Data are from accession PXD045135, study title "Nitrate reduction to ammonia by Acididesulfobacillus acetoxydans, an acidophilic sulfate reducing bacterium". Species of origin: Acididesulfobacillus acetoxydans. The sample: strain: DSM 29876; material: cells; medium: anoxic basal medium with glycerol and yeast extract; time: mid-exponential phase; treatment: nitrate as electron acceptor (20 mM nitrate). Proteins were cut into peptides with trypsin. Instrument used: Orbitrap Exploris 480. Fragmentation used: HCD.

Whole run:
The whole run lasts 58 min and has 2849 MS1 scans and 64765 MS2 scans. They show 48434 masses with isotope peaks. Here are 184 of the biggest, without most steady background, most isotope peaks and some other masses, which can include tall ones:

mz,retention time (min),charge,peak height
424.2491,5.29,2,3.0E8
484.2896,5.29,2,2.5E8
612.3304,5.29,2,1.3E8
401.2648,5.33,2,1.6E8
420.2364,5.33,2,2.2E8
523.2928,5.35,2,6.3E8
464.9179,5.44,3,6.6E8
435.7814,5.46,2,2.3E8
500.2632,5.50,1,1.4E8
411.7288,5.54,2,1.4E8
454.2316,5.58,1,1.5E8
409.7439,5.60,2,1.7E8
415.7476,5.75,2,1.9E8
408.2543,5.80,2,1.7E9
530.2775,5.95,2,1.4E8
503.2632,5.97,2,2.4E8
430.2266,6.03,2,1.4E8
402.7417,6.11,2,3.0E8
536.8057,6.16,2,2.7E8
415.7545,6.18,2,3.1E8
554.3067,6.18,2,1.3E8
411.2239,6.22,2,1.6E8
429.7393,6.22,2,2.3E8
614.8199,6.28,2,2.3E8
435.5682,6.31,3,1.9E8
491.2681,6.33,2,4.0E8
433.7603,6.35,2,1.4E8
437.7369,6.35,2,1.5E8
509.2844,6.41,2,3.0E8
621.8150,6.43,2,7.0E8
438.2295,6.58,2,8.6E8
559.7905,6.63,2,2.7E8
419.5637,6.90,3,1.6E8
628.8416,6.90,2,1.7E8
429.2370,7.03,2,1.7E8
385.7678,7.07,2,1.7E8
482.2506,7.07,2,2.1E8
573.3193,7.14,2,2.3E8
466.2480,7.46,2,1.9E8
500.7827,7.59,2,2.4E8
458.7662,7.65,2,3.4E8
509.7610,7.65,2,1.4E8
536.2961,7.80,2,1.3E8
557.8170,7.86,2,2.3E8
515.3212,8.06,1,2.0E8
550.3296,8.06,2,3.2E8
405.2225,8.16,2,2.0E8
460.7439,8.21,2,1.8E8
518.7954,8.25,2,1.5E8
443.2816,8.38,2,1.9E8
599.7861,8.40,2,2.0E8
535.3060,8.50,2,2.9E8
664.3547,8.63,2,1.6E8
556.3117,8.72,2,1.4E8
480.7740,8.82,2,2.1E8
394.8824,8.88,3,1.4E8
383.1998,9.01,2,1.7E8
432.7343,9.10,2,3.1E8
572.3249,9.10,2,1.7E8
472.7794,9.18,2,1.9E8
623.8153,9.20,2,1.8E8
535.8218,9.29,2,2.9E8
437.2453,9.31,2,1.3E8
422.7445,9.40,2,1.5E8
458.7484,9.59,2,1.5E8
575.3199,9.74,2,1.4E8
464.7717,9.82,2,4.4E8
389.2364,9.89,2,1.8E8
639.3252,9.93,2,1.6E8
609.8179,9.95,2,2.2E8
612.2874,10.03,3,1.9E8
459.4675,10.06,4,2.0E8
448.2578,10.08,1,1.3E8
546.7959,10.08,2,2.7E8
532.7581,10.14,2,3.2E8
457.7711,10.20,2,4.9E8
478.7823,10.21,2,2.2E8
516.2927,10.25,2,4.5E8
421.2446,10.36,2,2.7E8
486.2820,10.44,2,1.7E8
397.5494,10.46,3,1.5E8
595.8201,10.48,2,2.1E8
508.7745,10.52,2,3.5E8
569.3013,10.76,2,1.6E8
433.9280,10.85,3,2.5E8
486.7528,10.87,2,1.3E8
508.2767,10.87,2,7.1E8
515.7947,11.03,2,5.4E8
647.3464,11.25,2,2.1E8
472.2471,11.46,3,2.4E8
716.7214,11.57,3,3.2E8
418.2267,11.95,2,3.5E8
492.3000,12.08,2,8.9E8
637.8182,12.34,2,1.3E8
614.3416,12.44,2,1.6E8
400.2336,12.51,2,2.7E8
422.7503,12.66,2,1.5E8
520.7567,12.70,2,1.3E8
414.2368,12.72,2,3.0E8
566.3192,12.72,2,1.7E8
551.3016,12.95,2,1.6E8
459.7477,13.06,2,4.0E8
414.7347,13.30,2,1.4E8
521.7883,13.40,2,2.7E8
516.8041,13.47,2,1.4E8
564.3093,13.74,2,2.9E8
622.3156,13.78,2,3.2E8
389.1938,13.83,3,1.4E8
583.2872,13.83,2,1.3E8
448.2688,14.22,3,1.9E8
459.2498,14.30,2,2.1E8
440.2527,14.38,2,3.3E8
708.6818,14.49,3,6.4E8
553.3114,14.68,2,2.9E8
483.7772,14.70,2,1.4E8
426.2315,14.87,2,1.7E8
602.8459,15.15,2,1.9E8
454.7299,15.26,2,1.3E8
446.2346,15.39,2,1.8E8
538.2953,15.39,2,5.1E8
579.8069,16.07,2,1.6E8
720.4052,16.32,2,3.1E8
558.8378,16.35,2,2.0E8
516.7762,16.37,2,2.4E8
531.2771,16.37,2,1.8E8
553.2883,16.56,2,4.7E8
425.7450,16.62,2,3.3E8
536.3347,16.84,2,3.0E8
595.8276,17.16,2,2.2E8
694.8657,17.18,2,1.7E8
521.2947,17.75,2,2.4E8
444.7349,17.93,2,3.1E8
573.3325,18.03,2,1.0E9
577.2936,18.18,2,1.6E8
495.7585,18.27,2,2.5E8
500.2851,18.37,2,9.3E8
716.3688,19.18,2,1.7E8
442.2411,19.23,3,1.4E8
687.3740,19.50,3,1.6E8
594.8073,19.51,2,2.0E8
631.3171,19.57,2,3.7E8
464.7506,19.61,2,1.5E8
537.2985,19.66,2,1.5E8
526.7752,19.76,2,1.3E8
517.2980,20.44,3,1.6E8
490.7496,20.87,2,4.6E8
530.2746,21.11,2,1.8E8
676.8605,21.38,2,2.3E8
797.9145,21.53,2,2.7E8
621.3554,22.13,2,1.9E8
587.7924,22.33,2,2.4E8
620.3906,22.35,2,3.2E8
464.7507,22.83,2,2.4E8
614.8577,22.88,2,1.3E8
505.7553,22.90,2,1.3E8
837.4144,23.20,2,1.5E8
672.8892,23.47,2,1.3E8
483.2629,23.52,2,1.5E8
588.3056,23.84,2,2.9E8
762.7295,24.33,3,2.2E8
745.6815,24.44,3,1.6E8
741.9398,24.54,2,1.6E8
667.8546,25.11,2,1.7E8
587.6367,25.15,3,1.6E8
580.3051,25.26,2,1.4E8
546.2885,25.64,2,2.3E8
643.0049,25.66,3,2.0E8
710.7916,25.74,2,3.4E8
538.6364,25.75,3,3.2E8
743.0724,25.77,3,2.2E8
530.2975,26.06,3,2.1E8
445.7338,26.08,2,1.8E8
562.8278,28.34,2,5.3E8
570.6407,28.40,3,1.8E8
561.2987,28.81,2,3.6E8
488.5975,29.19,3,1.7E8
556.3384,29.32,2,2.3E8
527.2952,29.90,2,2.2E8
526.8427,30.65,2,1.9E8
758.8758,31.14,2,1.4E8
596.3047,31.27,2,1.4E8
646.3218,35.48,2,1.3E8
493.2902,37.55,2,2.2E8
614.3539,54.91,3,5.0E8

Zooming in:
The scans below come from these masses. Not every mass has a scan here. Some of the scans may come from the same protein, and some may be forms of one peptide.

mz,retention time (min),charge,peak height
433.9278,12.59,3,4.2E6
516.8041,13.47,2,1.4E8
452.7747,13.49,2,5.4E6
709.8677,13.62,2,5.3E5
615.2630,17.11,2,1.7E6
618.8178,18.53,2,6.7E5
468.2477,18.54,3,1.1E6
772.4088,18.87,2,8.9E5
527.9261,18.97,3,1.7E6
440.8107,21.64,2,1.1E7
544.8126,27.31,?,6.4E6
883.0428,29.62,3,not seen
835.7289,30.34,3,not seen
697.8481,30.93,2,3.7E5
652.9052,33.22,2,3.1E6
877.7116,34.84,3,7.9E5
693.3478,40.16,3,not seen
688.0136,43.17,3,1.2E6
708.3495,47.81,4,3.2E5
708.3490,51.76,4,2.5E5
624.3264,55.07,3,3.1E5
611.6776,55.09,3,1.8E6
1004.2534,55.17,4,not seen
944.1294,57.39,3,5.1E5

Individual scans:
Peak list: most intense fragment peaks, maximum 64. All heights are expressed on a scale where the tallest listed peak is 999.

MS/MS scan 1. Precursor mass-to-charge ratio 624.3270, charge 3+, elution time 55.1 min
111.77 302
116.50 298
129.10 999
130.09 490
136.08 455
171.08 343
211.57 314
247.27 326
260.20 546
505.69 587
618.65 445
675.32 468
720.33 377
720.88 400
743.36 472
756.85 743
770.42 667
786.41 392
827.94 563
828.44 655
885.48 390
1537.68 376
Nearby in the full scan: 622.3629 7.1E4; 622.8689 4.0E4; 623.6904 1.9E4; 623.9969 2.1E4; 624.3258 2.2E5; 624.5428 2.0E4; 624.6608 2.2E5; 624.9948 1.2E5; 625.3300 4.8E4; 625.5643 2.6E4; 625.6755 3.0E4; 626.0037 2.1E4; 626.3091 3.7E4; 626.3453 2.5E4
Putative IDs:
1) TDDVANLQDLLIYVLK with a potassium ion in place of a proton (+37.956 Da) (unlocalised) (40%)
2) something unlisted (60%)
Peaks accounted for: 129.10 [y_1-H2O] | 130.09 [y_1-NH3] | 136.08 [Y immonium] | 260.20 [y_2] | 618.65 [precursor-NH3(3+)] | 720.88 [y_12(2+)] | 770.42 [y_13(2+)] | 827.94 [y_14(2+)] | 828.44 [y_14(2+) iso1]

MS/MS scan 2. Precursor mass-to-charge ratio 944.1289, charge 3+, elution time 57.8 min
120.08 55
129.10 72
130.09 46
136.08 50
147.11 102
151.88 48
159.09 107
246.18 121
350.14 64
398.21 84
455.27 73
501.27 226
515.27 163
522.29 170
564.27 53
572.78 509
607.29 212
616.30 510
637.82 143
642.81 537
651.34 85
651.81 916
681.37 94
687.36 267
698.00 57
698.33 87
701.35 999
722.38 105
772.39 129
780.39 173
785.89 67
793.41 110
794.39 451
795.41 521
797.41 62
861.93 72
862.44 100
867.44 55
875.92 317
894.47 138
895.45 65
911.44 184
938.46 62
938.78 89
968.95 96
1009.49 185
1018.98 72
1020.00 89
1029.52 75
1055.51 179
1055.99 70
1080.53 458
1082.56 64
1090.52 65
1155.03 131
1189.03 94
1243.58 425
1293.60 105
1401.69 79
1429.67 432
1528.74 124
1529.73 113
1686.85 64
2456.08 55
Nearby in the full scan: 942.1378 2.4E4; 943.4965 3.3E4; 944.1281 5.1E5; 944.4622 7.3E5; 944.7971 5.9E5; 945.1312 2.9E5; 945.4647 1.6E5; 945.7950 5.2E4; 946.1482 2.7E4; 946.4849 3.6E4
Putative IDs:
1) AGGRIPENPHDSAVWYADTAAEFEVK (99%)
Peaks accounted for: 120.08 [F immonium] | 129.10 [y_1-H2O] | 130.09 [y_1-NH3] | 136.08 [Y immonium] | 147.11 [y_1] | 159.09 [W immonium] | 246.18 [y_2] | 398.21 [b_8(2+)] | 455.27 [b_5] | 515.27 [b_10(2+)] | 522.29 [y_4] | 564.27 [b_11-NH3(2+)] | 572.78 [b_11(2+)] | 607.29 [b_12-H2O(2+)] | 616.30 [b_12(2+)] | 642.81 [b_13-H2O(2+)] | 651.34 [y_5] | 651.81 [b_13(2+)] | 681.37 [b_7] | 701.35 [b_14(2+)] | 722.38 [y_6] | 793.41 [y_7] | 794.39 [b_15(2+)] | 795.41 [b_8] | 875.92 [b_16(2+)] | 894.47 [y_8] | 911.44 [b_17(2+)] | 938.46 [precursor-NH3(3+)] | 968.95 [b_18(2+)] | 1009.49 [y_9] | 1029.52 [b_10] | 1080.53 [y_10] | 1090.52 [b_21(2+)] | 1155.03 [b_22(2+)] | 1243.58 [y_11] | 1401.69 [b_14] | 1429.67 [y_12] | 1528.74 [y_13]

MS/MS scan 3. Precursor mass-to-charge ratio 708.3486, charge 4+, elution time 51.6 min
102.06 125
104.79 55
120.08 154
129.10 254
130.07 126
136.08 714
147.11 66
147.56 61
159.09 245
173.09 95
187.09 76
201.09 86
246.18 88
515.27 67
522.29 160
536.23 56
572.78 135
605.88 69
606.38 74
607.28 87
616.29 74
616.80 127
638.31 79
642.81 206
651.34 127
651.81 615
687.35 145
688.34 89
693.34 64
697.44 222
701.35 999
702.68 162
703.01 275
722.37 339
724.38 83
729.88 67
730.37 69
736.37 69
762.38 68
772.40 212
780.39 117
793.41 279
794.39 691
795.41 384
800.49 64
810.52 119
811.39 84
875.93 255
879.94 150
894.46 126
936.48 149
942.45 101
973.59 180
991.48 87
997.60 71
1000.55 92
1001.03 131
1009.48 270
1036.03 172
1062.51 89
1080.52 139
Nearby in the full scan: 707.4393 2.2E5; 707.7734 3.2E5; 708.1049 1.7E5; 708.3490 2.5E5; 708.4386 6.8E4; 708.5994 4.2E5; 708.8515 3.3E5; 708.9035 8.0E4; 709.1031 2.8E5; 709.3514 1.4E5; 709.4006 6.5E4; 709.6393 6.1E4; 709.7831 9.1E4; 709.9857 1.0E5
The same neutral mass as scan 2, at another charge, but 6 min earlier. Shared peaks include that scan's y_2, y_4, y_5, y_6, y_7, y_8, y_9 and y_10.
Putative IDs:
1) AGGRIPENPHDSAVWYADTAAEFEVK (99%)
Peaks accounted for: 102.06 [E immonium] | 120.08 [F immonium] | 129.10 [y_1-H2O] | 136.08 [Y immonium] | 147.11 [y_1] | 159.09 [W immonium] | 173.09 [internal-TA] | 201.09 [internal-AE] | 246.18 [y_2] | 515.27 [b_10(2+)] | 522.29 [y_4] | 572.78 [b_11(2+)] | 607.28 [b_12-H2O(2+)] | 616.29 [b_12(2+)] | 642.81 [b_13-H2O(2+)] | 651.34 [y_5] | 651.81 [b_13(2+)] | 701.35 [b_14(2+)] | 722.37 [y_6] | 793.41 [y_7] | 794.39 [b_15(2+)] | 795.41 [b_8] | 875.93 [b_16(2+)] | 894.46 [y_8] | 991.48 [y_9-H2O] | 1009.48 [y_9] | 1062.51 [y_10-H2O] | 1080.52 [y_10]

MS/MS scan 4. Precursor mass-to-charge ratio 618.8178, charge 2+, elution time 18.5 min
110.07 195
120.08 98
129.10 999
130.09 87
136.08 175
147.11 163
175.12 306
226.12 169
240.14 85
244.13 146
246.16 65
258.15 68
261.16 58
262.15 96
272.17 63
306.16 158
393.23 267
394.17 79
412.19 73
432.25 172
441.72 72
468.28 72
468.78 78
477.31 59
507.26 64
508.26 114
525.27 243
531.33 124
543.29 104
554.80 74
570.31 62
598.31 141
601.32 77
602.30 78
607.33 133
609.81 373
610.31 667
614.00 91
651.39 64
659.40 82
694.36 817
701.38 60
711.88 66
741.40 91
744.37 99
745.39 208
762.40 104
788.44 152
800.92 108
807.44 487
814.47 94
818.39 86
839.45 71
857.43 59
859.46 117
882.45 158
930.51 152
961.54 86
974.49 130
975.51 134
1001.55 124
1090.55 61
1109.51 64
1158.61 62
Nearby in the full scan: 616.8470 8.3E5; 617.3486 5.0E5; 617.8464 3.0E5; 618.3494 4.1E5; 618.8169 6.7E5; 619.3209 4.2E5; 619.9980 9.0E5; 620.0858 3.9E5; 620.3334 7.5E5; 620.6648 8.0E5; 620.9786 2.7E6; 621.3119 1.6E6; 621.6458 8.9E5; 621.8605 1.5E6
Putative IDs:
1) EGDKLSVDFAR (99%)
Peaks accounted for: 120.08 [F immonium] | 175.12 [y_1] | 246.16 [y_2] | 393.23 [y_3] | 412.19 [b_4-H2O] | 468.28 [y_8(2+)] | 468.78 [y_8(2+) iso1] | 508.26 [y_4] | 525.27 [b_5-H2O] | 543.29 [b_5] | 607.33 [y_5] | 609.81 [precursor-H2O(2+)] | 610.31 [precursor-NH3(2+)] | 694.36 [y_6] | 807.44 [y_7] | 1090.55 [y_10-NH3]

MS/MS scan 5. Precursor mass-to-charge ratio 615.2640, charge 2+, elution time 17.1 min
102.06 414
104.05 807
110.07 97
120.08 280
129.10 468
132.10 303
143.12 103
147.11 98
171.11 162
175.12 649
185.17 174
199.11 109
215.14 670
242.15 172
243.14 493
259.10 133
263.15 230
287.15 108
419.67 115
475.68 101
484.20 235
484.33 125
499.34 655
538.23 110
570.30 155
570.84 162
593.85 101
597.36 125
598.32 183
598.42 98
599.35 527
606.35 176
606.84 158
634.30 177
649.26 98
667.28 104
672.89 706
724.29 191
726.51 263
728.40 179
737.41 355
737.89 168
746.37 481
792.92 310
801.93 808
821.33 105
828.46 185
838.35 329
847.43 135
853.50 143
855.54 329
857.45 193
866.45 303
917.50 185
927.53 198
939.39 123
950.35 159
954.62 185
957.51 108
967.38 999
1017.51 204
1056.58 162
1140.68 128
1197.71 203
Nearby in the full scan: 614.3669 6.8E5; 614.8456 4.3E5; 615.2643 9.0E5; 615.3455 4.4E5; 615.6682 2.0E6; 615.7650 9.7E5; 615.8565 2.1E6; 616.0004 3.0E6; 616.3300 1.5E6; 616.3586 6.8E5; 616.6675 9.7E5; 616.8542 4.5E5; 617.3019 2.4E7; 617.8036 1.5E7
Putative IDs:
1) LGHDDEGNEML (99%)
Peaks accounted for: 102.06 [E immonium] | 104.05 [M immonium] | 110.07 [H immonium] | 132.10 [y_1] | 143.12 [a_2] | 171.11 [b_2] | 263.15 [y_2] | 419.67 [b_8(2+)] | 475.68 [b_9-NH3(2+)] | 484.20 [b_9(2+)] | 538.23 [b_5] | 649.26 [b_6-H2O] | 667.28 [b_6] | 724.29 [b_7] | 821.33 [b_8-NH3] | 838.35 [b_8] | 939.39 [a_9] | 950.35 [b_9-NH3] | 967.38 [b_9]

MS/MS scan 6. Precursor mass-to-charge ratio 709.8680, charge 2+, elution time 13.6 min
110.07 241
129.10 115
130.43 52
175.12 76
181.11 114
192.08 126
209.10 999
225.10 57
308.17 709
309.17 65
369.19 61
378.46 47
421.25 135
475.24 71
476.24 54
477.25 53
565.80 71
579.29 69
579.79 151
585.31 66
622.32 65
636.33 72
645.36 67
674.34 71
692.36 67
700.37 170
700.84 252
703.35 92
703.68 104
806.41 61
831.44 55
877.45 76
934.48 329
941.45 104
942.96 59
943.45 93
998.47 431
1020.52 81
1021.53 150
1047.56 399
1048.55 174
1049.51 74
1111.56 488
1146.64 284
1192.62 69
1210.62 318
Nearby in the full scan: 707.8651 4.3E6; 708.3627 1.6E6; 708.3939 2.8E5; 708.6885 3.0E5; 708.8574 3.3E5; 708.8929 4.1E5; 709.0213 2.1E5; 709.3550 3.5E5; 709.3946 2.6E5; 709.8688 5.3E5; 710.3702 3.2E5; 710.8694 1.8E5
Putative IDs:
1) AHVLGAM(ox)YQSGLR (99%)
Peaks accounted for: 110.07 [H immonium] | 175.12 [y_1] | 181.11 [a_2] | 209.10 [b_2] | 308.17 [b_3] | 421.25 [b_4] | 674.34 [y_12(2+)] | 877.45 [y_8-CH4SO] | 934.48 [y_9-CH4SO] | 941.45 [y_8] | 998.47 [y_9] | 1047.56 [y_10-CH4SO] | 1111.56 [y_10] | 1192.62 [y_11-H2O] | 1210.62 [y_11]

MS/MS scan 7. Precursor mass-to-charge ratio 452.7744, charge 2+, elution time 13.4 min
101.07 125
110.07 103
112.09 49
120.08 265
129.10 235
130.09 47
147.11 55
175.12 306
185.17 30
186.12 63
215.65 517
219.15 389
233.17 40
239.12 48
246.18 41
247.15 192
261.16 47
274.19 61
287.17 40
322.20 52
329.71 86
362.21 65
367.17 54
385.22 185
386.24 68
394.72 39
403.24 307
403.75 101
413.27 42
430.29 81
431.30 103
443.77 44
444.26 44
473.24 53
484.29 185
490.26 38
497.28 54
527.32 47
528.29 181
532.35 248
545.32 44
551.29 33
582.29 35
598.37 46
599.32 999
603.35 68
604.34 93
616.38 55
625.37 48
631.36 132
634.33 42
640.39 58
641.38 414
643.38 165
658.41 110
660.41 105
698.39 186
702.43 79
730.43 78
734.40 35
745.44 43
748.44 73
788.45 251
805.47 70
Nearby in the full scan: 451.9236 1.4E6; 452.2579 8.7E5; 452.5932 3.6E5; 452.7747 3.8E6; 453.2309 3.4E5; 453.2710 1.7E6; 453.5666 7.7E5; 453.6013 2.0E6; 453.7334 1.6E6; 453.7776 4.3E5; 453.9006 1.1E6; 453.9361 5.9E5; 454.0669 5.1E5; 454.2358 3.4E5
Putative IDs:
1) VFIDRVR (99%)
Peaks accounted for: 112.09 [R-NH3 immonium] | 120.08 [F immonium] | 175.12 [y_1] | 219.15 [a_2] | 247.15 [b_2] | 274.19 [y_2] | 329.71 [y_5(2+)] | 385.22 [internal-IDR] | 394.72 [y_6-NH3(2+)] | 403.24 [y_6(2+)] | 413.27 [y_3-NH3] | 430.29 [y_3] | 443.77 [precursor-H2O(2+)] | 444.26 [precursor-NH3(2+)] | 484.29 [internal-IDRV] | 528.29 [y_4-NH3] | 545.32 [y_4] | 631.36 [b_5] | 640.39 [y_5-H2O] | 641.38 [y_5-NH3] | 658.41 [y_5] | 702.43 [a_6] | 730.43 [b_6] | 788.45 [y_6-NH3] | 805.47 [y_6]

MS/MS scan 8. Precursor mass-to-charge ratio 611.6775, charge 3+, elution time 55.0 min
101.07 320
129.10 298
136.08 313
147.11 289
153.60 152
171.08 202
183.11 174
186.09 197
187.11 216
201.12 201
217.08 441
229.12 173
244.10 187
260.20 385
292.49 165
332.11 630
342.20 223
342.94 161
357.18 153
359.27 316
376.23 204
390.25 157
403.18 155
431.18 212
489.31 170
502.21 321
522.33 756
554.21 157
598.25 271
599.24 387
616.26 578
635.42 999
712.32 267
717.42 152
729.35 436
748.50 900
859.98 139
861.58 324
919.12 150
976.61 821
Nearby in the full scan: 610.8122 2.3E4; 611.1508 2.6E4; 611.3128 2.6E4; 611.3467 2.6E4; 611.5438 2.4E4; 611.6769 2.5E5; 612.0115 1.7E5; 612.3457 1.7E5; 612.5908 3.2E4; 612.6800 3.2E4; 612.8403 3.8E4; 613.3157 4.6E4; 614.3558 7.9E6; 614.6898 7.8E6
Putative IDs:
1) TDDVANLQDLLIYVLK (99%)
Peaks accounted for: 101.07 [Q immonium] | 129.10 [y_1-H2O] | 136.08 [Y immonium] | 147.11 [y_1] | 186.09 [internal-AN] | 201.12 [internal-DL-CO] | 217.08 [b_2] | 229.12 [internal-DL] | 244.10 [internal-QD] | 260.20 [y_2] | 332.11 [b_3] | 342.20 [internal-DLL] | 357.18 [internal-LQD] | 359.27 [y_3] | 376.23 [internal-IYV] | 403.18 [a_4] | 431.18 [b_4] | 489.31 [internal-LIYV] | 502.21 [b_5] | 522.33 [y_4] | 598.25 [b_6-H2O] | 599.24 [b_6-NH3] | 616.26 [b_6] | 635.42 [y_5] | 712.32 [b_7-NH3] | 729.35 [b_7] | 748.50 [y_6] | 861.58 [y_7] | 976.61 [y_8]

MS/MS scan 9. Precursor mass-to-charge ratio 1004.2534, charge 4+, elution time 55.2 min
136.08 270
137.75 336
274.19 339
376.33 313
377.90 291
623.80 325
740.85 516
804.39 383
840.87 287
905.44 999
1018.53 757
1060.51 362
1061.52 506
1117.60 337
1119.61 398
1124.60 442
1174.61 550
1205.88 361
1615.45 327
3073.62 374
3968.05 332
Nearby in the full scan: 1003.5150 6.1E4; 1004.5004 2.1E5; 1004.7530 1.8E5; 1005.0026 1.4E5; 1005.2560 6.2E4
Putative IDs:
1) IPENPHDSAVWYADTAAEFEVKAAQVGVLTTANEDVR (90%)
Peaks accounted for: 136.08 [Y immonium] | 274.19 [y_2] | 623.80 [b_11(2+)] | 740.85 [b_13(2+)] | 804.39 [y_7] | 905.44 [y_8] | 1018.53 [y_9] | 1060.51 [b_10] | 1117.60 [y_10] | 1174.61 [y_11]

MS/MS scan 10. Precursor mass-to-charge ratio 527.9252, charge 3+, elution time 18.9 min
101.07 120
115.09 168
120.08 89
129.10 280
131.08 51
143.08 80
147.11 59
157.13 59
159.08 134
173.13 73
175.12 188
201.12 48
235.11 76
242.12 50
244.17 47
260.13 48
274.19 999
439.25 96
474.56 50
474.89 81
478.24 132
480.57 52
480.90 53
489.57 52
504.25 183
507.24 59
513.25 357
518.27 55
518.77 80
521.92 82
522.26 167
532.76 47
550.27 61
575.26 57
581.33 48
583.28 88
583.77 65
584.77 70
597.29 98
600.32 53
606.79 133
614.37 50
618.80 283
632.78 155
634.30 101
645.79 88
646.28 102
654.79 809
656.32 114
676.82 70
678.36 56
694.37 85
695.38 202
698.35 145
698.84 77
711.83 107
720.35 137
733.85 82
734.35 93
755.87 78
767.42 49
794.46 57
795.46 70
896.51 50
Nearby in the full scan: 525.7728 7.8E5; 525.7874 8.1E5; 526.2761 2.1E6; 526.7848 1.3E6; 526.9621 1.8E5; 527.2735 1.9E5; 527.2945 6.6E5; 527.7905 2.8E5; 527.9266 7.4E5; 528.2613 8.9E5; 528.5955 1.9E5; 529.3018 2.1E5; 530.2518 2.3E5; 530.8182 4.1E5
Putative IDs:
1) AAQVGVLTTANEDVR and a calcium ion in place of two protons (+37.947 Da), position not fixed by the fragments (40%)
2) something unlisted (60%)
Peaks accounted for: 101.07 [Q immonium] | 115.09 [a_2] | 143.08 [b_2] | 175.12 [y_1] | 274.19 [y_2] | 504.25 [y_14(3+)] | 521.92 [precursor-H2O(3+)] | 522.26 [precursor-NH3(3+)] | 606.79 [y_11(2+)] | 656.32 [y_12(2+)] | 711.83 [y_13-NH3(2+)] | 720.35 [y_13(2+)] | 755.87 [y_14(2+)]

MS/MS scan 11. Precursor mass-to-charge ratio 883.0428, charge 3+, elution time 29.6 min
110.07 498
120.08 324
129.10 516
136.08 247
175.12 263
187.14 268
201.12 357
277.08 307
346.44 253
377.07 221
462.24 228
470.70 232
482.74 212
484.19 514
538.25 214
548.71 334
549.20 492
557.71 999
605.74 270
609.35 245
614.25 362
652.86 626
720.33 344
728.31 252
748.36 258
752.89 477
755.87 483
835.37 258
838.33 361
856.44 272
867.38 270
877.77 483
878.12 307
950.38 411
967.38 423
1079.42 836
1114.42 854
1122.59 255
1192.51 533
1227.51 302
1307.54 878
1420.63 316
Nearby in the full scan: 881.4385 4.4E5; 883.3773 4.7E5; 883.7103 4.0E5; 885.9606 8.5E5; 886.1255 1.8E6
Against scan 5, this peptide measures about 1417.59 Da heavier. Shared peaks include that scan's b_8, b_9 and b_9(2+).
Putative IDs:
1) LGHDDEGNEM(ox)LLDIEDDEEWEK (90%)
Peaks accounted for: 110.07 [H immonium] | 129.10 [y_1-H2O] | 277.08 [internal-EM(ox)] | 462.24 [y_3] | 484.19 [b_9(2+)] | 548.71 [b_10-H2O(2+)] | 549.20 [b_10-NH3(2+)] | 557.71 [b_10(2+)] | 605.74 [b_11-NH3(2+)] | 614.25 [b_11(2+)] | 720.33 [y_5] | 728.31 [b_13(2+)] | 835.37 [y_6] | 838.33 [b_8] | 950.38 [y_7] | 967.38 [b_9] | 1079.42 [y_8] | 1114.42 [b_10] | 1192.51 [y_9] | 1227.51 [b_11] | 1307.54 [y_10] | 1420.63 [y_11]

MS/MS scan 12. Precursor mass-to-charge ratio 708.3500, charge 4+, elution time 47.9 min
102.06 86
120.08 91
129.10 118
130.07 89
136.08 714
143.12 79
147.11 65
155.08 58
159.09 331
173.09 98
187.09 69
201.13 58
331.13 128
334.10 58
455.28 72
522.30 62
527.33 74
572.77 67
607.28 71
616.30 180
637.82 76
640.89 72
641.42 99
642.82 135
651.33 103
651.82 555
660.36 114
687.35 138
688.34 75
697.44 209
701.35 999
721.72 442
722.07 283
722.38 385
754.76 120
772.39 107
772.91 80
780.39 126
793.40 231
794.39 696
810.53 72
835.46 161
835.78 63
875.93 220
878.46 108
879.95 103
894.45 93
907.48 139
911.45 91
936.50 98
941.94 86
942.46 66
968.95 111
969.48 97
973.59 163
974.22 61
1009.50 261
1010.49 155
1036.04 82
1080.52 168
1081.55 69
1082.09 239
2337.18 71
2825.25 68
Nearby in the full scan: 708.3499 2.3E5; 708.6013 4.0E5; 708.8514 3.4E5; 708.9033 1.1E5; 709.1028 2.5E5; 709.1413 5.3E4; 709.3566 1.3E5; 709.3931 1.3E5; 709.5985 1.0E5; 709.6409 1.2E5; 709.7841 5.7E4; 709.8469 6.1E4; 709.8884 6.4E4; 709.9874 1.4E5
The same precursor as scan 3, but 4 min earlier. The peaks in common include that scan's y_1, y_4, y_5, y_6, y_7, y_8, y_9 and y_10.
Putative IDs:
1) AGGRIPENPHDSAVWYADTAAEFEVK (99%)
Peaks accounted for: 102.06 [E immonium] | 120.08 [F immonium] | 129.10 [y_1-H2O] | 136.08 [Y immonium] | 147.11 [y_1] | 155.08 [internal-TA-H2O] | 159.09 [W immonium] | 173.09 [internal-TA] | 455.28 [b_5] | 522.30 [y_4] | 572.77 [b_11(2+)] | 607.28 [b_12-H2O(2+)] | 616.30 [b_12(2+)] | 642.82 [b_13-H2O(2+)] | 651.33 [y_5] | 651.82 [b_13(2+)] | 701.35 [b_14(2+)] | 722.38 [y_6] | 793.40 [y_7] | 794.39 [b_15(2+)] | 875.93 [b_16(2+)] | 894.45 [y_8] | 911.45 [b_17(2+)] | 968.95 [b_18(2+)] | 1009.50 [y_9] | 1010.49 [b_19-H2O(2+)] | 1080.52 [y_10]

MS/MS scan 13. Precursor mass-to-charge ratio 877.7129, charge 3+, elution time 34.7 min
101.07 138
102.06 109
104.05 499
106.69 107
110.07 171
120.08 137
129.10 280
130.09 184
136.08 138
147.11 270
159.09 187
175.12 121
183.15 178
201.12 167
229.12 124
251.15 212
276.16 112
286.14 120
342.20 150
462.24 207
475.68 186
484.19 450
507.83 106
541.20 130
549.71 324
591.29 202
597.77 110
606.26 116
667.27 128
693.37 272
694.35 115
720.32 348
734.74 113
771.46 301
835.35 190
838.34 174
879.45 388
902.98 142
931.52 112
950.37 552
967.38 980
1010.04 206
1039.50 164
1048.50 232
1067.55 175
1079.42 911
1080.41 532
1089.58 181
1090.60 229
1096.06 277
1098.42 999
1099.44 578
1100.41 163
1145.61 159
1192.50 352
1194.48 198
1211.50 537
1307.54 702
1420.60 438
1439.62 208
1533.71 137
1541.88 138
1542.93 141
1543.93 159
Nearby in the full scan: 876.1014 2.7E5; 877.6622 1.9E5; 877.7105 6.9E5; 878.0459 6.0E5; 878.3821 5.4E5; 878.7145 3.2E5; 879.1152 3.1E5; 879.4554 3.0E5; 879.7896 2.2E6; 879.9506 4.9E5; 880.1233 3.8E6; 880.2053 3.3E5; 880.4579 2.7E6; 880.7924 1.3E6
Against scan 11, the neutral mass is about 15.99 Da lighter. Recurring here: that scan's y_3, y_5, y_6, y_7, y_8, y_9, y_10 and y_11. Moved by the same mass, divided by the ion's charge: scan 11's b_10 to 1098.42, b_10(2+) to 549.71, b_11 to 1211.50, b_11(2+) to 606.26.
Putative IDs:
1) LGHDDEGNEMLLDIEDDEEWEK (99%)
Peaks accounted for: 102.06 [E immonium] | 104.05 [M immonium] | 110.07 [H immonium] | 129.10 [y_1-H2O] | 130.09 [y_1-NH3] | 147.11 [y_1] | 159.09 [W immonium] | 201.12 [internal-LD-CO] | 229.12 [internal-LD] | 276.16 [y_2] | 342.20 [internal-LLD] | 462.24 [y_3] | 475.68 [b_9-NH3(2+)] | 484.19 [b_9(2+)] | 541.20 [b_10-NH3(2+)] | 549.71 [b_10(2+)] | 591.29 [y_4] | 606.26 [b_11(2+)] | 667.27 [b_6] | 720.32 [y_5] | 835.35 [y_6] | 838.34 [b_8] | 950.37 [y_7] | 967.38 [b_9] | 1079.42 [y_8] | 1080.41 [b_10-H2O] | 1098.42 [b_10] | 1192.50 [y_9] | 1194.48 [b_11-NH3] | 1211.50 [b_11] | 1307.54 [y_10] | 1420.60 [y_11] | 1439.62 [b_13] | 1533.71 [y_12]

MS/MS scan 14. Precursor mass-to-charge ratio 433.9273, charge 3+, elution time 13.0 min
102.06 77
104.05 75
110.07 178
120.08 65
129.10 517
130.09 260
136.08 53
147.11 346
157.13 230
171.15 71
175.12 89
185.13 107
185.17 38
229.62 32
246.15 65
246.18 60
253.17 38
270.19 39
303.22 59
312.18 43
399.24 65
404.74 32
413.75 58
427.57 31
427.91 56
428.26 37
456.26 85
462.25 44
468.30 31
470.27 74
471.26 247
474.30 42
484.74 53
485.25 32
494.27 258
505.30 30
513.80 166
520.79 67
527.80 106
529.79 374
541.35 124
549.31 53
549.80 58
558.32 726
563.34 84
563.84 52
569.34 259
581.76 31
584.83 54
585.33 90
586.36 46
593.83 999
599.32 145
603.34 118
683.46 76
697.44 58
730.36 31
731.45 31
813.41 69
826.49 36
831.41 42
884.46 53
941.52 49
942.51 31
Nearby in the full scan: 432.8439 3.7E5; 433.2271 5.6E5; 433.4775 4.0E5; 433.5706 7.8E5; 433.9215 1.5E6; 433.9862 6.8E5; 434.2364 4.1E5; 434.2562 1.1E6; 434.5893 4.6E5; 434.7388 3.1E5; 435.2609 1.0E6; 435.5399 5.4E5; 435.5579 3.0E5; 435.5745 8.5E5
Putative IDs:
1) IREGLKEDIVK (99%)
Peaks accounted for: 102.06 [E immonium] | 129.10 [y_1-H2O] | 130.09 [y_1-NH3] | 147.11 [y_1] | 246.18 [y_2] | 253.17 [b_2-NH3] | 270.19 [b_2] | 399.24 [b_3] | 404.74 [b_7-H2O(2+)] | 413.75 [b_7(2+)] | 428.26 [precursor-NH3(3+)] | 456.26 [b_4] | 462.25 [b_8-H2O(2+)] | 471.26 [b_8(2+)] | 474.30 [y_4] | 527.80 [b_9(2+)] | 541.35 [a_5] | 569.34 [b_5] | 585.33 [y_5-H2O] | 603.34 [y_5] | 697.44 [b_6] | 826.49 [b_7] | 941.52 [b_8]
Looks chimeric with: RLEAEMTHLAK (3+, m/z 433.57): 468.30 [y_4] | 470.27 [b_4] | 599.32 [b_5] | 730.36 [b_6] | 831.41 [b_7]

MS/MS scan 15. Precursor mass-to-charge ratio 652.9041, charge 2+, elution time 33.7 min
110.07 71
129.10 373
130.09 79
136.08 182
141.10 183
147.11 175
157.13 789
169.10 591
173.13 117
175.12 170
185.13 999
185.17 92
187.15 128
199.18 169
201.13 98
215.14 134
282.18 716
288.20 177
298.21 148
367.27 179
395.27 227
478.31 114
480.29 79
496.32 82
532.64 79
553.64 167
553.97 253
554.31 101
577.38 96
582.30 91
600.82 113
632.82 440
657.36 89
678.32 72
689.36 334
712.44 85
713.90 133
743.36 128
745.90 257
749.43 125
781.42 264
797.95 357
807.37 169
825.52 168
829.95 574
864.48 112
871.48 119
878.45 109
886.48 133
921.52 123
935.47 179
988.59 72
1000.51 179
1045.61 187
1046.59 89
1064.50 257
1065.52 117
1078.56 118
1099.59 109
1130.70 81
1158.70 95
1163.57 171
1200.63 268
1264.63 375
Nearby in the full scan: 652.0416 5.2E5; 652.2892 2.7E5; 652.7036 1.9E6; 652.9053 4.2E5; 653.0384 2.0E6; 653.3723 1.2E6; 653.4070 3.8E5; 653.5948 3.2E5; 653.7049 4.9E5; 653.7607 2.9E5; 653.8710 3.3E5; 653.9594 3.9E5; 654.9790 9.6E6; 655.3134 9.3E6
Putative IDs:
1) SLRELLIYGLK (90%)
Peaks accounted for: 129.10 [y_1-H2O] | 130.09 [y_1-NH3] | 136.08 [Y immonium] | 147.11 [y_1] | 173.13 [a_2] | 201.13 [b_2] | 480.29 [y_4] | 712.44 [b_6] | 825.52 [b_7] | 988.59 [b_8] | 1045.61 [b_9] | 1130.70 [a_10] | 1158.70 [b_10]
Looks chimeric with: ALLPALITVEKEM(ox)NELR (3+, m/z 652.70): 175.12 [y_1] | 185.13 [b_2] | 288.20 [y_2] | 298.21 [b_3] | 395.27 [b_4] | 678.32 [y_5] | 807.37 [y_6] | 935.47 [y_7] | 1163.57 [y_9] | 1264.63 [y_10]

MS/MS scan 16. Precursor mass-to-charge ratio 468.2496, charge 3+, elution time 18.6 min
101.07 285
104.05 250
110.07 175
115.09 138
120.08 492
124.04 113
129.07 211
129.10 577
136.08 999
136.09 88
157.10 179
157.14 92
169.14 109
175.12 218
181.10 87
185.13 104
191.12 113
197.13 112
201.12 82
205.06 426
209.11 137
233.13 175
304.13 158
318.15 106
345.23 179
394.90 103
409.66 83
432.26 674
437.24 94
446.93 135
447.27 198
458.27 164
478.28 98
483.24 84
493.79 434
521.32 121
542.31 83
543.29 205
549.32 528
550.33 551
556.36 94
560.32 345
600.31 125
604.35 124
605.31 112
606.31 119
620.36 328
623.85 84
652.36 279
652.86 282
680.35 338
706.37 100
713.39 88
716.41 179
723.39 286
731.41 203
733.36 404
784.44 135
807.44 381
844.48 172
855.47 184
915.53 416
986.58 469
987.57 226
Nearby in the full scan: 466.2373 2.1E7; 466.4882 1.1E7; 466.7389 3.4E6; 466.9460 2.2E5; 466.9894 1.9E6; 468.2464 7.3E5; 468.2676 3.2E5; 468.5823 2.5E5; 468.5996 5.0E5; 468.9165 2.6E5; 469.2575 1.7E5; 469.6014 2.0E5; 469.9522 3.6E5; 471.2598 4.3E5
Putative IDs:
1) AHVLGAMYQSGLR (99%)
Peaks accounted for: 101.07 [Q immonium] | 104.05 [M immonium] | 110.07 [H immonium] | 136.08 [Y immonium] | 175.12 [y_1] | 209.11 [b_2] | 345.23 [y_3] | 432.26 [y_4] | 478.28 [b_5] | 483.24 [y_9-NH3(2+)] | 521.32 [a_6] | 542.31 [y_5-H2O] | 543.29 [y_5-NH3] | 549.32 [b_6] | 560.32 [y_5] | 652.36 [a_7] | 680.35 [b_7] | 723.39 [y_6]

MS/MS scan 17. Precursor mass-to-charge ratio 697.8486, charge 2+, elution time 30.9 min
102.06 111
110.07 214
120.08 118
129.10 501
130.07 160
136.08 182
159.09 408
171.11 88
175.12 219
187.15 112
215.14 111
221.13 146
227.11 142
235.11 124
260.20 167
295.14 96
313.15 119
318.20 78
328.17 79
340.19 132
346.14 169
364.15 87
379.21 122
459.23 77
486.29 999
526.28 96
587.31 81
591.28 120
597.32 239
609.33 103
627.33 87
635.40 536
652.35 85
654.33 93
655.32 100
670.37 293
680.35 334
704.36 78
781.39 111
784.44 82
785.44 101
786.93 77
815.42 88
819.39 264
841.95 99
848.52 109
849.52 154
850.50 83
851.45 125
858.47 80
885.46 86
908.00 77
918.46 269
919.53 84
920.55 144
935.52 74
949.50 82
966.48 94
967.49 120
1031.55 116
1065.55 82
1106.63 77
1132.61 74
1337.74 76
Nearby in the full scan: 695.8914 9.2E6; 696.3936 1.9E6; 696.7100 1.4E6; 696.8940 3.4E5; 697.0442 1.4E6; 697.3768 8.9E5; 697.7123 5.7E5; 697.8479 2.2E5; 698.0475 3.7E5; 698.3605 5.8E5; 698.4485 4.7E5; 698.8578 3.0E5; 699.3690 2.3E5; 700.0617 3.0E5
Putative IDs:
1) DFTLVDLGGQDSK (90%)
Peaks accounted for: 120.08 [F immonium] | 129.10 [y_1-H2O] | 235.11 [a_2] | 346.14 [b_3-H2O] | 364.15 [b_3] | 459.23 [b_4-H2O] | 591.28 [y_6] | 704.36 [y_7] | 819.39 [y_8] | 918.46 [b_9] | 1031.55 [y_10]

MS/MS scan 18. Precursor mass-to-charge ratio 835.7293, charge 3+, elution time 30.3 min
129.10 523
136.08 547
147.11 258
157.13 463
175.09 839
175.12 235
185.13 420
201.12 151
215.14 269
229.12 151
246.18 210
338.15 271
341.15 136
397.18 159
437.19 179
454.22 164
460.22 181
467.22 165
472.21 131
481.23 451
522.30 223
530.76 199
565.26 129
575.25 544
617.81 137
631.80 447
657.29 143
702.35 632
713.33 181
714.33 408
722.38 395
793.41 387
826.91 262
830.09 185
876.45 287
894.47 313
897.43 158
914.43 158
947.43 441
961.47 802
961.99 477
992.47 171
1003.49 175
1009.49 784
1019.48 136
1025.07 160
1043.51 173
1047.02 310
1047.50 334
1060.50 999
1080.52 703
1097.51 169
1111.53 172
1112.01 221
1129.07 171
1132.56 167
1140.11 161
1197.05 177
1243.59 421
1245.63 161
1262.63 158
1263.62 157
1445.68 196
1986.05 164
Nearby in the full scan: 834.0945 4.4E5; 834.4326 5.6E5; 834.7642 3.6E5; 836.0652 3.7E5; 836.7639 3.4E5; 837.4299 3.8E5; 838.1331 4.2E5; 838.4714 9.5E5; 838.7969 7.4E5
Relative to scan 2, this peptide measures about 325.20 Da lighter. The peaks in common include scan 2's y_2, y_4, y_6, y_7, y_8, y_9, y_10 and y_11. Shifted by that mass, divided by the ion's charge: that scan's b_15(2+) to 631.80 (b_11(2+) here), b_16(2+) to 713.33 (b_12(2+) here).
Putative IDs:
1) IPENPHDSAVW(ox)YADTAAEFEVK (90%)
Peaks accounted for: 129.10 [y_1-H2O] | 136.08 [Y immonium] | 147.11 [y_1] | 201.12 [internal-EV-CO] | 229.12 [internal-EV] | 246.18 [y_2] | 341.15 [internal-PEN] | 437.19 [b_8-NH3(2+)] | 454.22 [b_4] | 472.21 [b_9-H2O(2+)] | 481.23 [b_9(2+)] | 522.30 [y_4] | 530.76 [b_10(2+)] | 631.80 [b_11(2+)] | 713.33 [b_12(2+)] | 714.33 [y_12-H2O(2+)] | 722.38 [y_6] | 793.41 [y_7] | 876.45 [y_8-H2O] | 894.47 [y_8] | 992.47 [y_9-NH3] | 1009.49 [y_9] | 1060.50 [b_10] | 1080.52 [y_10] | 1243.59 [y_11] | 1445.68 [y_12]

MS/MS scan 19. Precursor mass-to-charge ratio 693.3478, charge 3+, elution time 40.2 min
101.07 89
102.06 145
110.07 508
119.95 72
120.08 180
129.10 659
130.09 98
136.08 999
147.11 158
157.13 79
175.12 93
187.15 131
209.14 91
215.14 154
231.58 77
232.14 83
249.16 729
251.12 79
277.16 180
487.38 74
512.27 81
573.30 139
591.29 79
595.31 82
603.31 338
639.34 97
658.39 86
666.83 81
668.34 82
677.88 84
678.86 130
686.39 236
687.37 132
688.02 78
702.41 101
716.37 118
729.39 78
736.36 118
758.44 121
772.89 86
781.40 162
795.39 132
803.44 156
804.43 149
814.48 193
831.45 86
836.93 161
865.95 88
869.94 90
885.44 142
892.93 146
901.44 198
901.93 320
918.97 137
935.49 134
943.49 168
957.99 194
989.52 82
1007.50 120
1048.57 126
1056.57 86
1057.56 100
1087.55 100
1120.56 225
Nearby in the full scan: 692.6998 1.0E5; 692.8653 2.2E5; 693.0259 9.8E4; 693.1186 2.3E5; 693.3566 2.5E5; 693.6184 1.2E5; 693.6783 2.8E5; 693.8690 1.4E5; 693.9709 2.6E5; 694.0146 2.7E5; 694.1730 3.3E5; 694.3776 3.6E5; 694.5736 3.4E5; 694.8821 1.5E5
Putative IDs:
1) YLENMAHVLGM(ox)SLEELGR (99%)
Peaks accounted for: 102.06 [E immonium] | 110.07 [H immonium] | 136.08 [Y immonium] | 175.12 [y_1] | 232.14 [y_2] | 249.16 [a_2] | 277.16 [b_2] | 603.31 [y_5] | 678.86 [y_12(2+)] | 803.44 [y_7] | 836.93 [y_15(2+)] | 892.93 [y_16-NH3(2+)] | 901.44 [y_16(2+)] | 957.99 [y_17(2+)] | 1007.50 [y_9] | 1120.56 [y_10]

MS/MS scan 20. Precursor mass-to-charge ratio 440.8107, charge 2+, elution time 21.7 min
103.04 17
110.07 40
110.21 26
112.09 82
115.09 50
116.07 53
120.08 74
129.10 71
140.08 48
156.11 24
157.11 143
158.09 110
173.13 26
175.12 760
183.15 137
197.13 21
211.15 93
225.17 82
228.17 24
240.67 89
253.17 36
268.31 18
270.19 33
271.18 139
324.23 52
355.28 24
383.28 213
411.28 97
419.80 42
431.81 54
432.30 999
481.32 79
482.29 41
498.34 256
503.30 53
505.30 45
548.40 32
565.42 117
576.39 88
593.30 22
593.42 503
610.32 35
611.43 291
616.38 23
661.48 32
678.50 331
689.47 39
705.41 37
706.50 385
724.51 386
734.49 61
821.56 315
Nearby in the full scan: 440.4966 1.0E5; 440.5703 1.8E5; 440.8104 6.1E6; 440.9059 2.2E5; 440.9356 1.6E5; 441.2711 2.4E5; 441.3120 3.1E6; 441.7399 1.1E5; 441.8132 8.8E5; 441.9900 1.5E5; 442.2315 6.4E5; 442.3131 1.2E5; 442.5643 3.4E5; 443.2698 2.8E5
Putative IDs:
1) RILPLLR (99%)
Peaks accounted for: 112.09 [R-NH3 immonium] | 157.11 [y_1-H2O] | 158.09 [y_1-NH3] | 175.12 [y_1] | 183.15 [internal-LP-CO] | 211.15 [internal-LP] | 240.67 [b_4(2+)] | 253.17 [b_2-NH3] | 270.19 [b_2] | 271.18 [y_2-NH3] | 324.23 [internal-ILP] | 355.28 [a_3] | 383.28 [b_3] | 431.81 [precursor-H2O(2+)] | 432.30 [precursor-NH3(2+)] | 481.32 [y_4-NH3] | 498.34 [y_4] | 565.42 [a_5] | 576.39 [b_5-NH3] | 593.42 [b_5] | 611.43 [y_5] | 678.50 [a_6] | 689.47 [b_6-NH3] | 706.50 [b_6] | 724.51 [y_6]

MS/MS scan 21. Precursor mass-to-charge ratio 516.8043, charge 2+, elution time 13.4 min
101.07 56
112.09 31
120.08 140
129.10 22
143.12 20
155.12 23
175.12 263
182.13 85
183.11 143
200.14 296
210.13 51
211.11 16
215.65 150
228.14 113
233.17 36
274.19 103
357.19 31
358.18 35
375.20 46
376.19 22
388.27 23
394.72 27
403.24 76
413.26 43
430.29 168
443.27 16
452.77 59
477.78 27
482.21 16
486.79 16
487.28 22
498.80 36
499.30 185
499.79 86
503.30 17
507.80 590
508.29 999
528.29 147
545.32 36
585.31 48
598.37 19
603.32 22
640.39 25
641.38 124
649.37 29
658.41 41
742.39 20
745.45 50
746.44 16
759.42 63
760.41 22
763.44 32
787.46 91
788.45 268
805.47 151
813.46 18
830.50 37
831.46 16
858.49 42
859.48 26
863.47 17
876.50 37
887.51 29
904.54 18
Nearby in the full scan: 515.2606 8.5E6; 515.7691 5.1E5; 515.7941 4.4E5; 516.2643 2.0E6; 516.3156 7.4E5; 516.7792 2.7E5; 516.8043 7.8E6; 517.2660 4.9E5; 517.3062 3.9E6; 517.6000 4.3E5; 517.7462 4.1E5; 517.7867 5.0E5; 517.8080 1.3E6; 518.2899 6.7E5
Relative to scan 7, the neutral mass is about 128.06 Da heavier. The two peak together, so the shorter may have broken off the longer in the ion source. Recurring here: that scan's y_1, y_2, y_3, y_4, y_5, y_6 and y_6(2+). Moved by the same mass: that scan's b_2 to 375.20 (b_3 here), b_5 to 759.42 (b_6 here), b_6 to 858.49 (b_7 here).
Putative IDs:
1) QVFIDRVR (99%)
Peaks accounted for: 101.07 [a_1] | 112.09 [R-NH3 immonium] | 120.08 [F immonium] | 175.12 [y_1] | 200.14 [a_2] | 210.13 [b_2-H2O] | 211.11 [b_2-NH3] | 228.14 [b_2] | 274.19 [y_2] | 357.19 [b_3-H2O] | 358.18 [b_3-NH3] | 375.20 [b_3] | 394.72 [y_6-NH3(2+)] | 403.24 [y_6(2+)] | 413.26 [y_3-NH3] | 430.29 [y_3] | 452.77 [y_7(2+)] | 507.80 [precursor-H2O(2+)] | 508.29 [precursor-NH3(2+)] | 528.29 [y_4-NH3] | 545.32 [y_4] | 585.31 [b_5-H2O] | 603.32 [b_5] | 640.39 [y_5-H2O] | 641.38 [y_5-NH3] | 658.41 [y_5] | 742.39 [b_6-NH3] | 759.42 [b_6] | 787.46 [y_6-H2O] | 788.45 [y_6-NH3] | 805.47 [y_6] | 830.50 [a_7] | 858.49 [b_7] | 887.51 [y_7-NH3] | 904.54 [y_7]

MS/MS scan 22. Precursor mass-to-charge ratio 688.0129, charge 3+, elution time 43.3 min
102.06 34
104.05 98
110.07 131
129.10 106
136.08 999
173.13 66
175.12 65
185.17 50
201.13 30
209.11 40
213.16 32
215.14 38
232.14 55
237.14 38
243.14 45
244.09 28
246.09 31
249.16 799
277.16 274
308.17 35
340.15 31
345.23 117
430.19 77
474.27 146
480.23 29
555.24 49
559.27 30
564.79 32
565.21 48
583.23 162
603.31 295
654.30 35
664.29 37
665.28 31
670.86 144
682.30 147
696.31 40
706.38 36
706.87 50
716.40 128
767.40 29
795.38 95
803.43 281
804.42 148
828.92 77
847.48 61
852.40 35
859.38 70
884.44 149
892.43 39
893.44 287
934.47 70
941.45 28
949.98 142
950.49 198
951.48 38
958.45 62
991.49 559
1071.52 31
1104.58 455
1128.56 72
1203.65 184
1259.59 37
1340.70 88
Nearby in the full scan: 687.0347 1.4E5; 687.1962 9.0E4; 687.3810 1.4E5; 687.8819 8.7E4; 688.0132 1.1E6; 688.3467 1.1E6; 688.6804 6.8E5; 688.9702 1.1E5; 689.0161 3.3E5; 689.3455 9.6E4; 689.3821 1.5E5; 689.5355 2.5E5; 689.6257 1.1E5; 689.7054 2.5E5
Against scan 19, this peptide measures about 16.00 Da lighter. Shared peaks include that scan's b_2, y_1, y_2, y_5 and y_7. Moved by the same mass, divided by the ion's charge: that scan's y_9 to 991.49, y_10 to 1104.58, y_12(2+) to 670.86, y_15(2+) to 828.92, y_16(2+) to 893.44.
Putative IDs:
1) YLENMAHVLGMSLEELGR (99%)
Peaks accounted for: 102.06 [E immonium] | 104.05 [M immonium] | 110.07 [H immonium] | 136.08 [Y immonium] | 173.13 [internal-SL-CO] | 175.12 [y_1] | 185.17 [internal-VL-CO] | 201.13 [internal-SL] | 209.11 [internal-AH] | 213.16 [internal-VL] | 215.14 [internal-LE-CO] | 232.14 [y_2] | 237.14 [internal-HV] | 243.14 [internal-LE] | 244.09 [internal-EN] | 246.09 [internal-NM] | 249.16 [a_2] | 277.16 [b_2] | 308.17 [internal-AHV] | 340.15 [internal-MAH] | 345.23 [y_3] | 430.19 [b_7(2+)] | 474.27 [y_4] | 564.79 [b_10(2+)] | 603.31 [y_5] | 670.86 [y_12(2+)] | 706.38 [y_13(2+)] | 706.87 [y_13(2+) iso1] | 716.40 [y_6] | 803.43 [y_7] | 828.92 [y_15(2+)] | 859.38 [b_7] | 884.44 [y_16-H2O(2+)] | 893.44 [y_16(2+)] | 934.47 [y_8] | 949.98 [y_17(2+)] | 950.49 [y_17(2+) iso1] | 958.45 [b_8] | 991.49 [y_9] | 1104.58 [y_10] | 1128.56 [b_10] | 1203.65 [y_11] | 1259.59 [b_11] | 1340.70 [y_12]

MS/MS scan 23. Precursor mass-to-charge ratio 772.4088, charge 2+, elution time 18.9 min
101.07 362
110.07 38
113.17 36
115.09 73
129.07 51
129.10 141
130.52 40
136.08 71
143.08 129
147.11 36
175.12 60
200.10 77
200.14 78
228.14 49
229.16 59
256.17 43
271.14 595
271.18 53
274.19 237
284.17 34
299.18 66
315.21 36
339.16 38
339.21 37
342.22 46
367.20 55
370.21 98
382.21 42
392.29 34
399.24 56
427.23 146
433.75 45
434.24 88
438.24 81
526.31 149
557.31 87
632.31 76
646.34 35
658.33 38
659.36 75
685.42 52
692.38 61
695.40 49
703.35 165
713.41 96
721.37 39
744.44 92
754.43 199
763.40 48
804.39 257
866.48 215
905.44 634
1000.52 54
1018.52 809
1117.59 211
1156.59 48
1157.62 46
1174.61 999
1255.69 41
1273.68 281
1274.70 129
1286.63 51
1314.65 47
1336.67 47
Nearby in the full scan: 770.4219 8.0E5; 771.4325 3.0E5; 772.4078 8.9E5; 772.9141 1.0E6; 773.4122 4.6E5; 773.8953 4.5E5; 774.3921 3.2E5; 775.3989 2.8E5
Compared with scan 9, this peptide measures about 2470.18 Da lighter. The peaks in common include that scan's y_2, y_7, y_8, y_9, y_10 and y_11.
Putative IDs:
1) AAQVGVLTTANEDVR (99%)
Peaks accounted for: 101.07 [Q immonium] | 115.09 [a_2] | 143.08 [b_2] | 175.12 [y_1] | 200.10 [internal-AQ] | 200.14 [internal-QV-CO] | 228.14 [internal-QV] | 256.17 [internal-VGV] | 271.14 [b_3] | 274.19 [y_2] | 299.18 [internal-AQV] | 342.22 [a_4] | 370.21 [b_4] | 399.24 [a_5] | 427.23 [b_5] | 526.31 [b_6] | 632.31 [y_5] | 692.38 [y_13-H2O(2+)] | 703.35 [y_6] | 804.39 [y_7] | 905.44 [y_8] | 1000.52 [y_9-H2O] | 1018.52 [y_9] | 1117.59 [y_10] | 1156.59 [y_11-H2O] | 1174.61 [y_11] | 1273.68 [y_12]

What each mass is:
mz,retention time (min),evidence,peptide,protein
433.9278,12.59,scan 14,IREGLKEDIVK,hcp
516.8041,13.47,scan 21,QVFIDRVR,hcp
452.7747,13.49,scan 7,VFIDRVR,hcp
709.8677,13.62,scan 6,AHVLGAM(ox)YQSGLR,Activator of (R)-2-hydroxyglutaryl-CoA dehydratase (A0A8S0X2U2)
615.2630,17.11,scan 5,LGHDDEGNEML,UPF0473 protein DEACI_1497 (A0A8S0Y337)
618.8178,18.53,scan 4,EGDKLSVDFAR,Activator of (R)-2-hydroxyglutaryl-CoA dehydratase (A0A8S0X2U2)
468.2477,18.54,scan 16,AHVLGAMYQSGLR,Activator of (R)-2-hydroxyglutaryl-CoA dehydratase (A0A8S0X2U2)
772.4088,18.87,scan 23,AAQVGVLTTANEDVR,hcp
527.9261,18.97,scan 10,"AAQVGVLTTANEDVR plus a calcium ion in place of two protons (+37.947 Da), site not determined (only a guess)","hcp, if the peptide is right"
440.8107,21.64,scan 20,RILPLLR,Activator of (R)-2-hydroxyglutaryl-CoA dehydratase (A0A8S0X2U2)
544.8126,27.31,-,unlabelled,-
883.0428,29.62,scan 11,LGHDDEGNEM(ox)LLDIEDDEEWEK,UPF0473 protein DEACI_1497 (A0A8S0Y337)
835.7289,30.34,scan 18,IPENPHDSAVW(ox)YADTAAEFEVK,hcp
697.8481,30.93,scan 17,DFTLVDLGGQDSK,Activator of (R)-2-hydroxyglutaryl-CoA dehydratase (A0A8S0X2U2)
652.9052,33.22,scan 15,SLRELLIYGLK,hcp
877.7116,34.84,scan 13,LGHDDEGNEMLLDIEDDEEWEK,UPF0473 protein DEACI_1497 (A0A8S0Y337)
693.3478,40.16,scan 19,YLENMAHVLGM(ox)SLEELGR,Activator of (R)-2-hydroxyglutaryl-CoA dehydratase (A0A8S0X2U2)
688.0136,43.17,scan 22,YLENMAHVLGMSLEELGR,Activator of (R)-2-hydroxyglutaryl-CoA dehydratase (A0A8S0X2U2)
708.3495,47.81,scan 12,AGGRIPENPHDSAVWYADTAAEFEVK,hcp
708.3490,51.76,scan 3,AGGRIPENPHDSAVWYADTAAEFEVK,hcp
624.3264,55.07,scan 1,"TDDVANLQDLLIYVLK plus a potassium ion in place of a proton (+37.956 Da), site not determined (only a guess)","hcp, if the peptide is right"
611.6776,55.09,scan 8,TDDVANLQDLLIYVLK,hcp
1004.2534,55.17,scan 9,IPENPHDSAVWYADTAAEFEVKAAQVGVLTTANEDVR,hcp
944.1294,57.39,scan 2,AGGRIPENPHDSAVWYADTAAEFEVK,hcp

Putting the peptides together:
- Scans 2, 3, 7, 8, 9, 12, 14, 15, 18, 21 and 23: 9 peptides of Hydroxylamine reductase (hcp, A0A8S0W699). These scans cover residues 26-41, 80-87 and 92-154 of its 549 residues. Scans 1 and 10 may belong here too.
- Scans 4, 6, 16, 17, 19, 20 and 22: 5 peptides of Activator of (R)-2-hydroxyglutaryl-CoA dehydratase (DEACI_0126, A0A8S0X2U2). These scans cover residues 116-126, 158-183, 208-225 and 269-275 of its 326 residues.
- Scans 5, 11 and 13: 2 peptides of UPF0473 protein DEACI_1497 (DEACI_1497, A0A8S0Y337). These scans cover residues 132-153 of its 165 residues.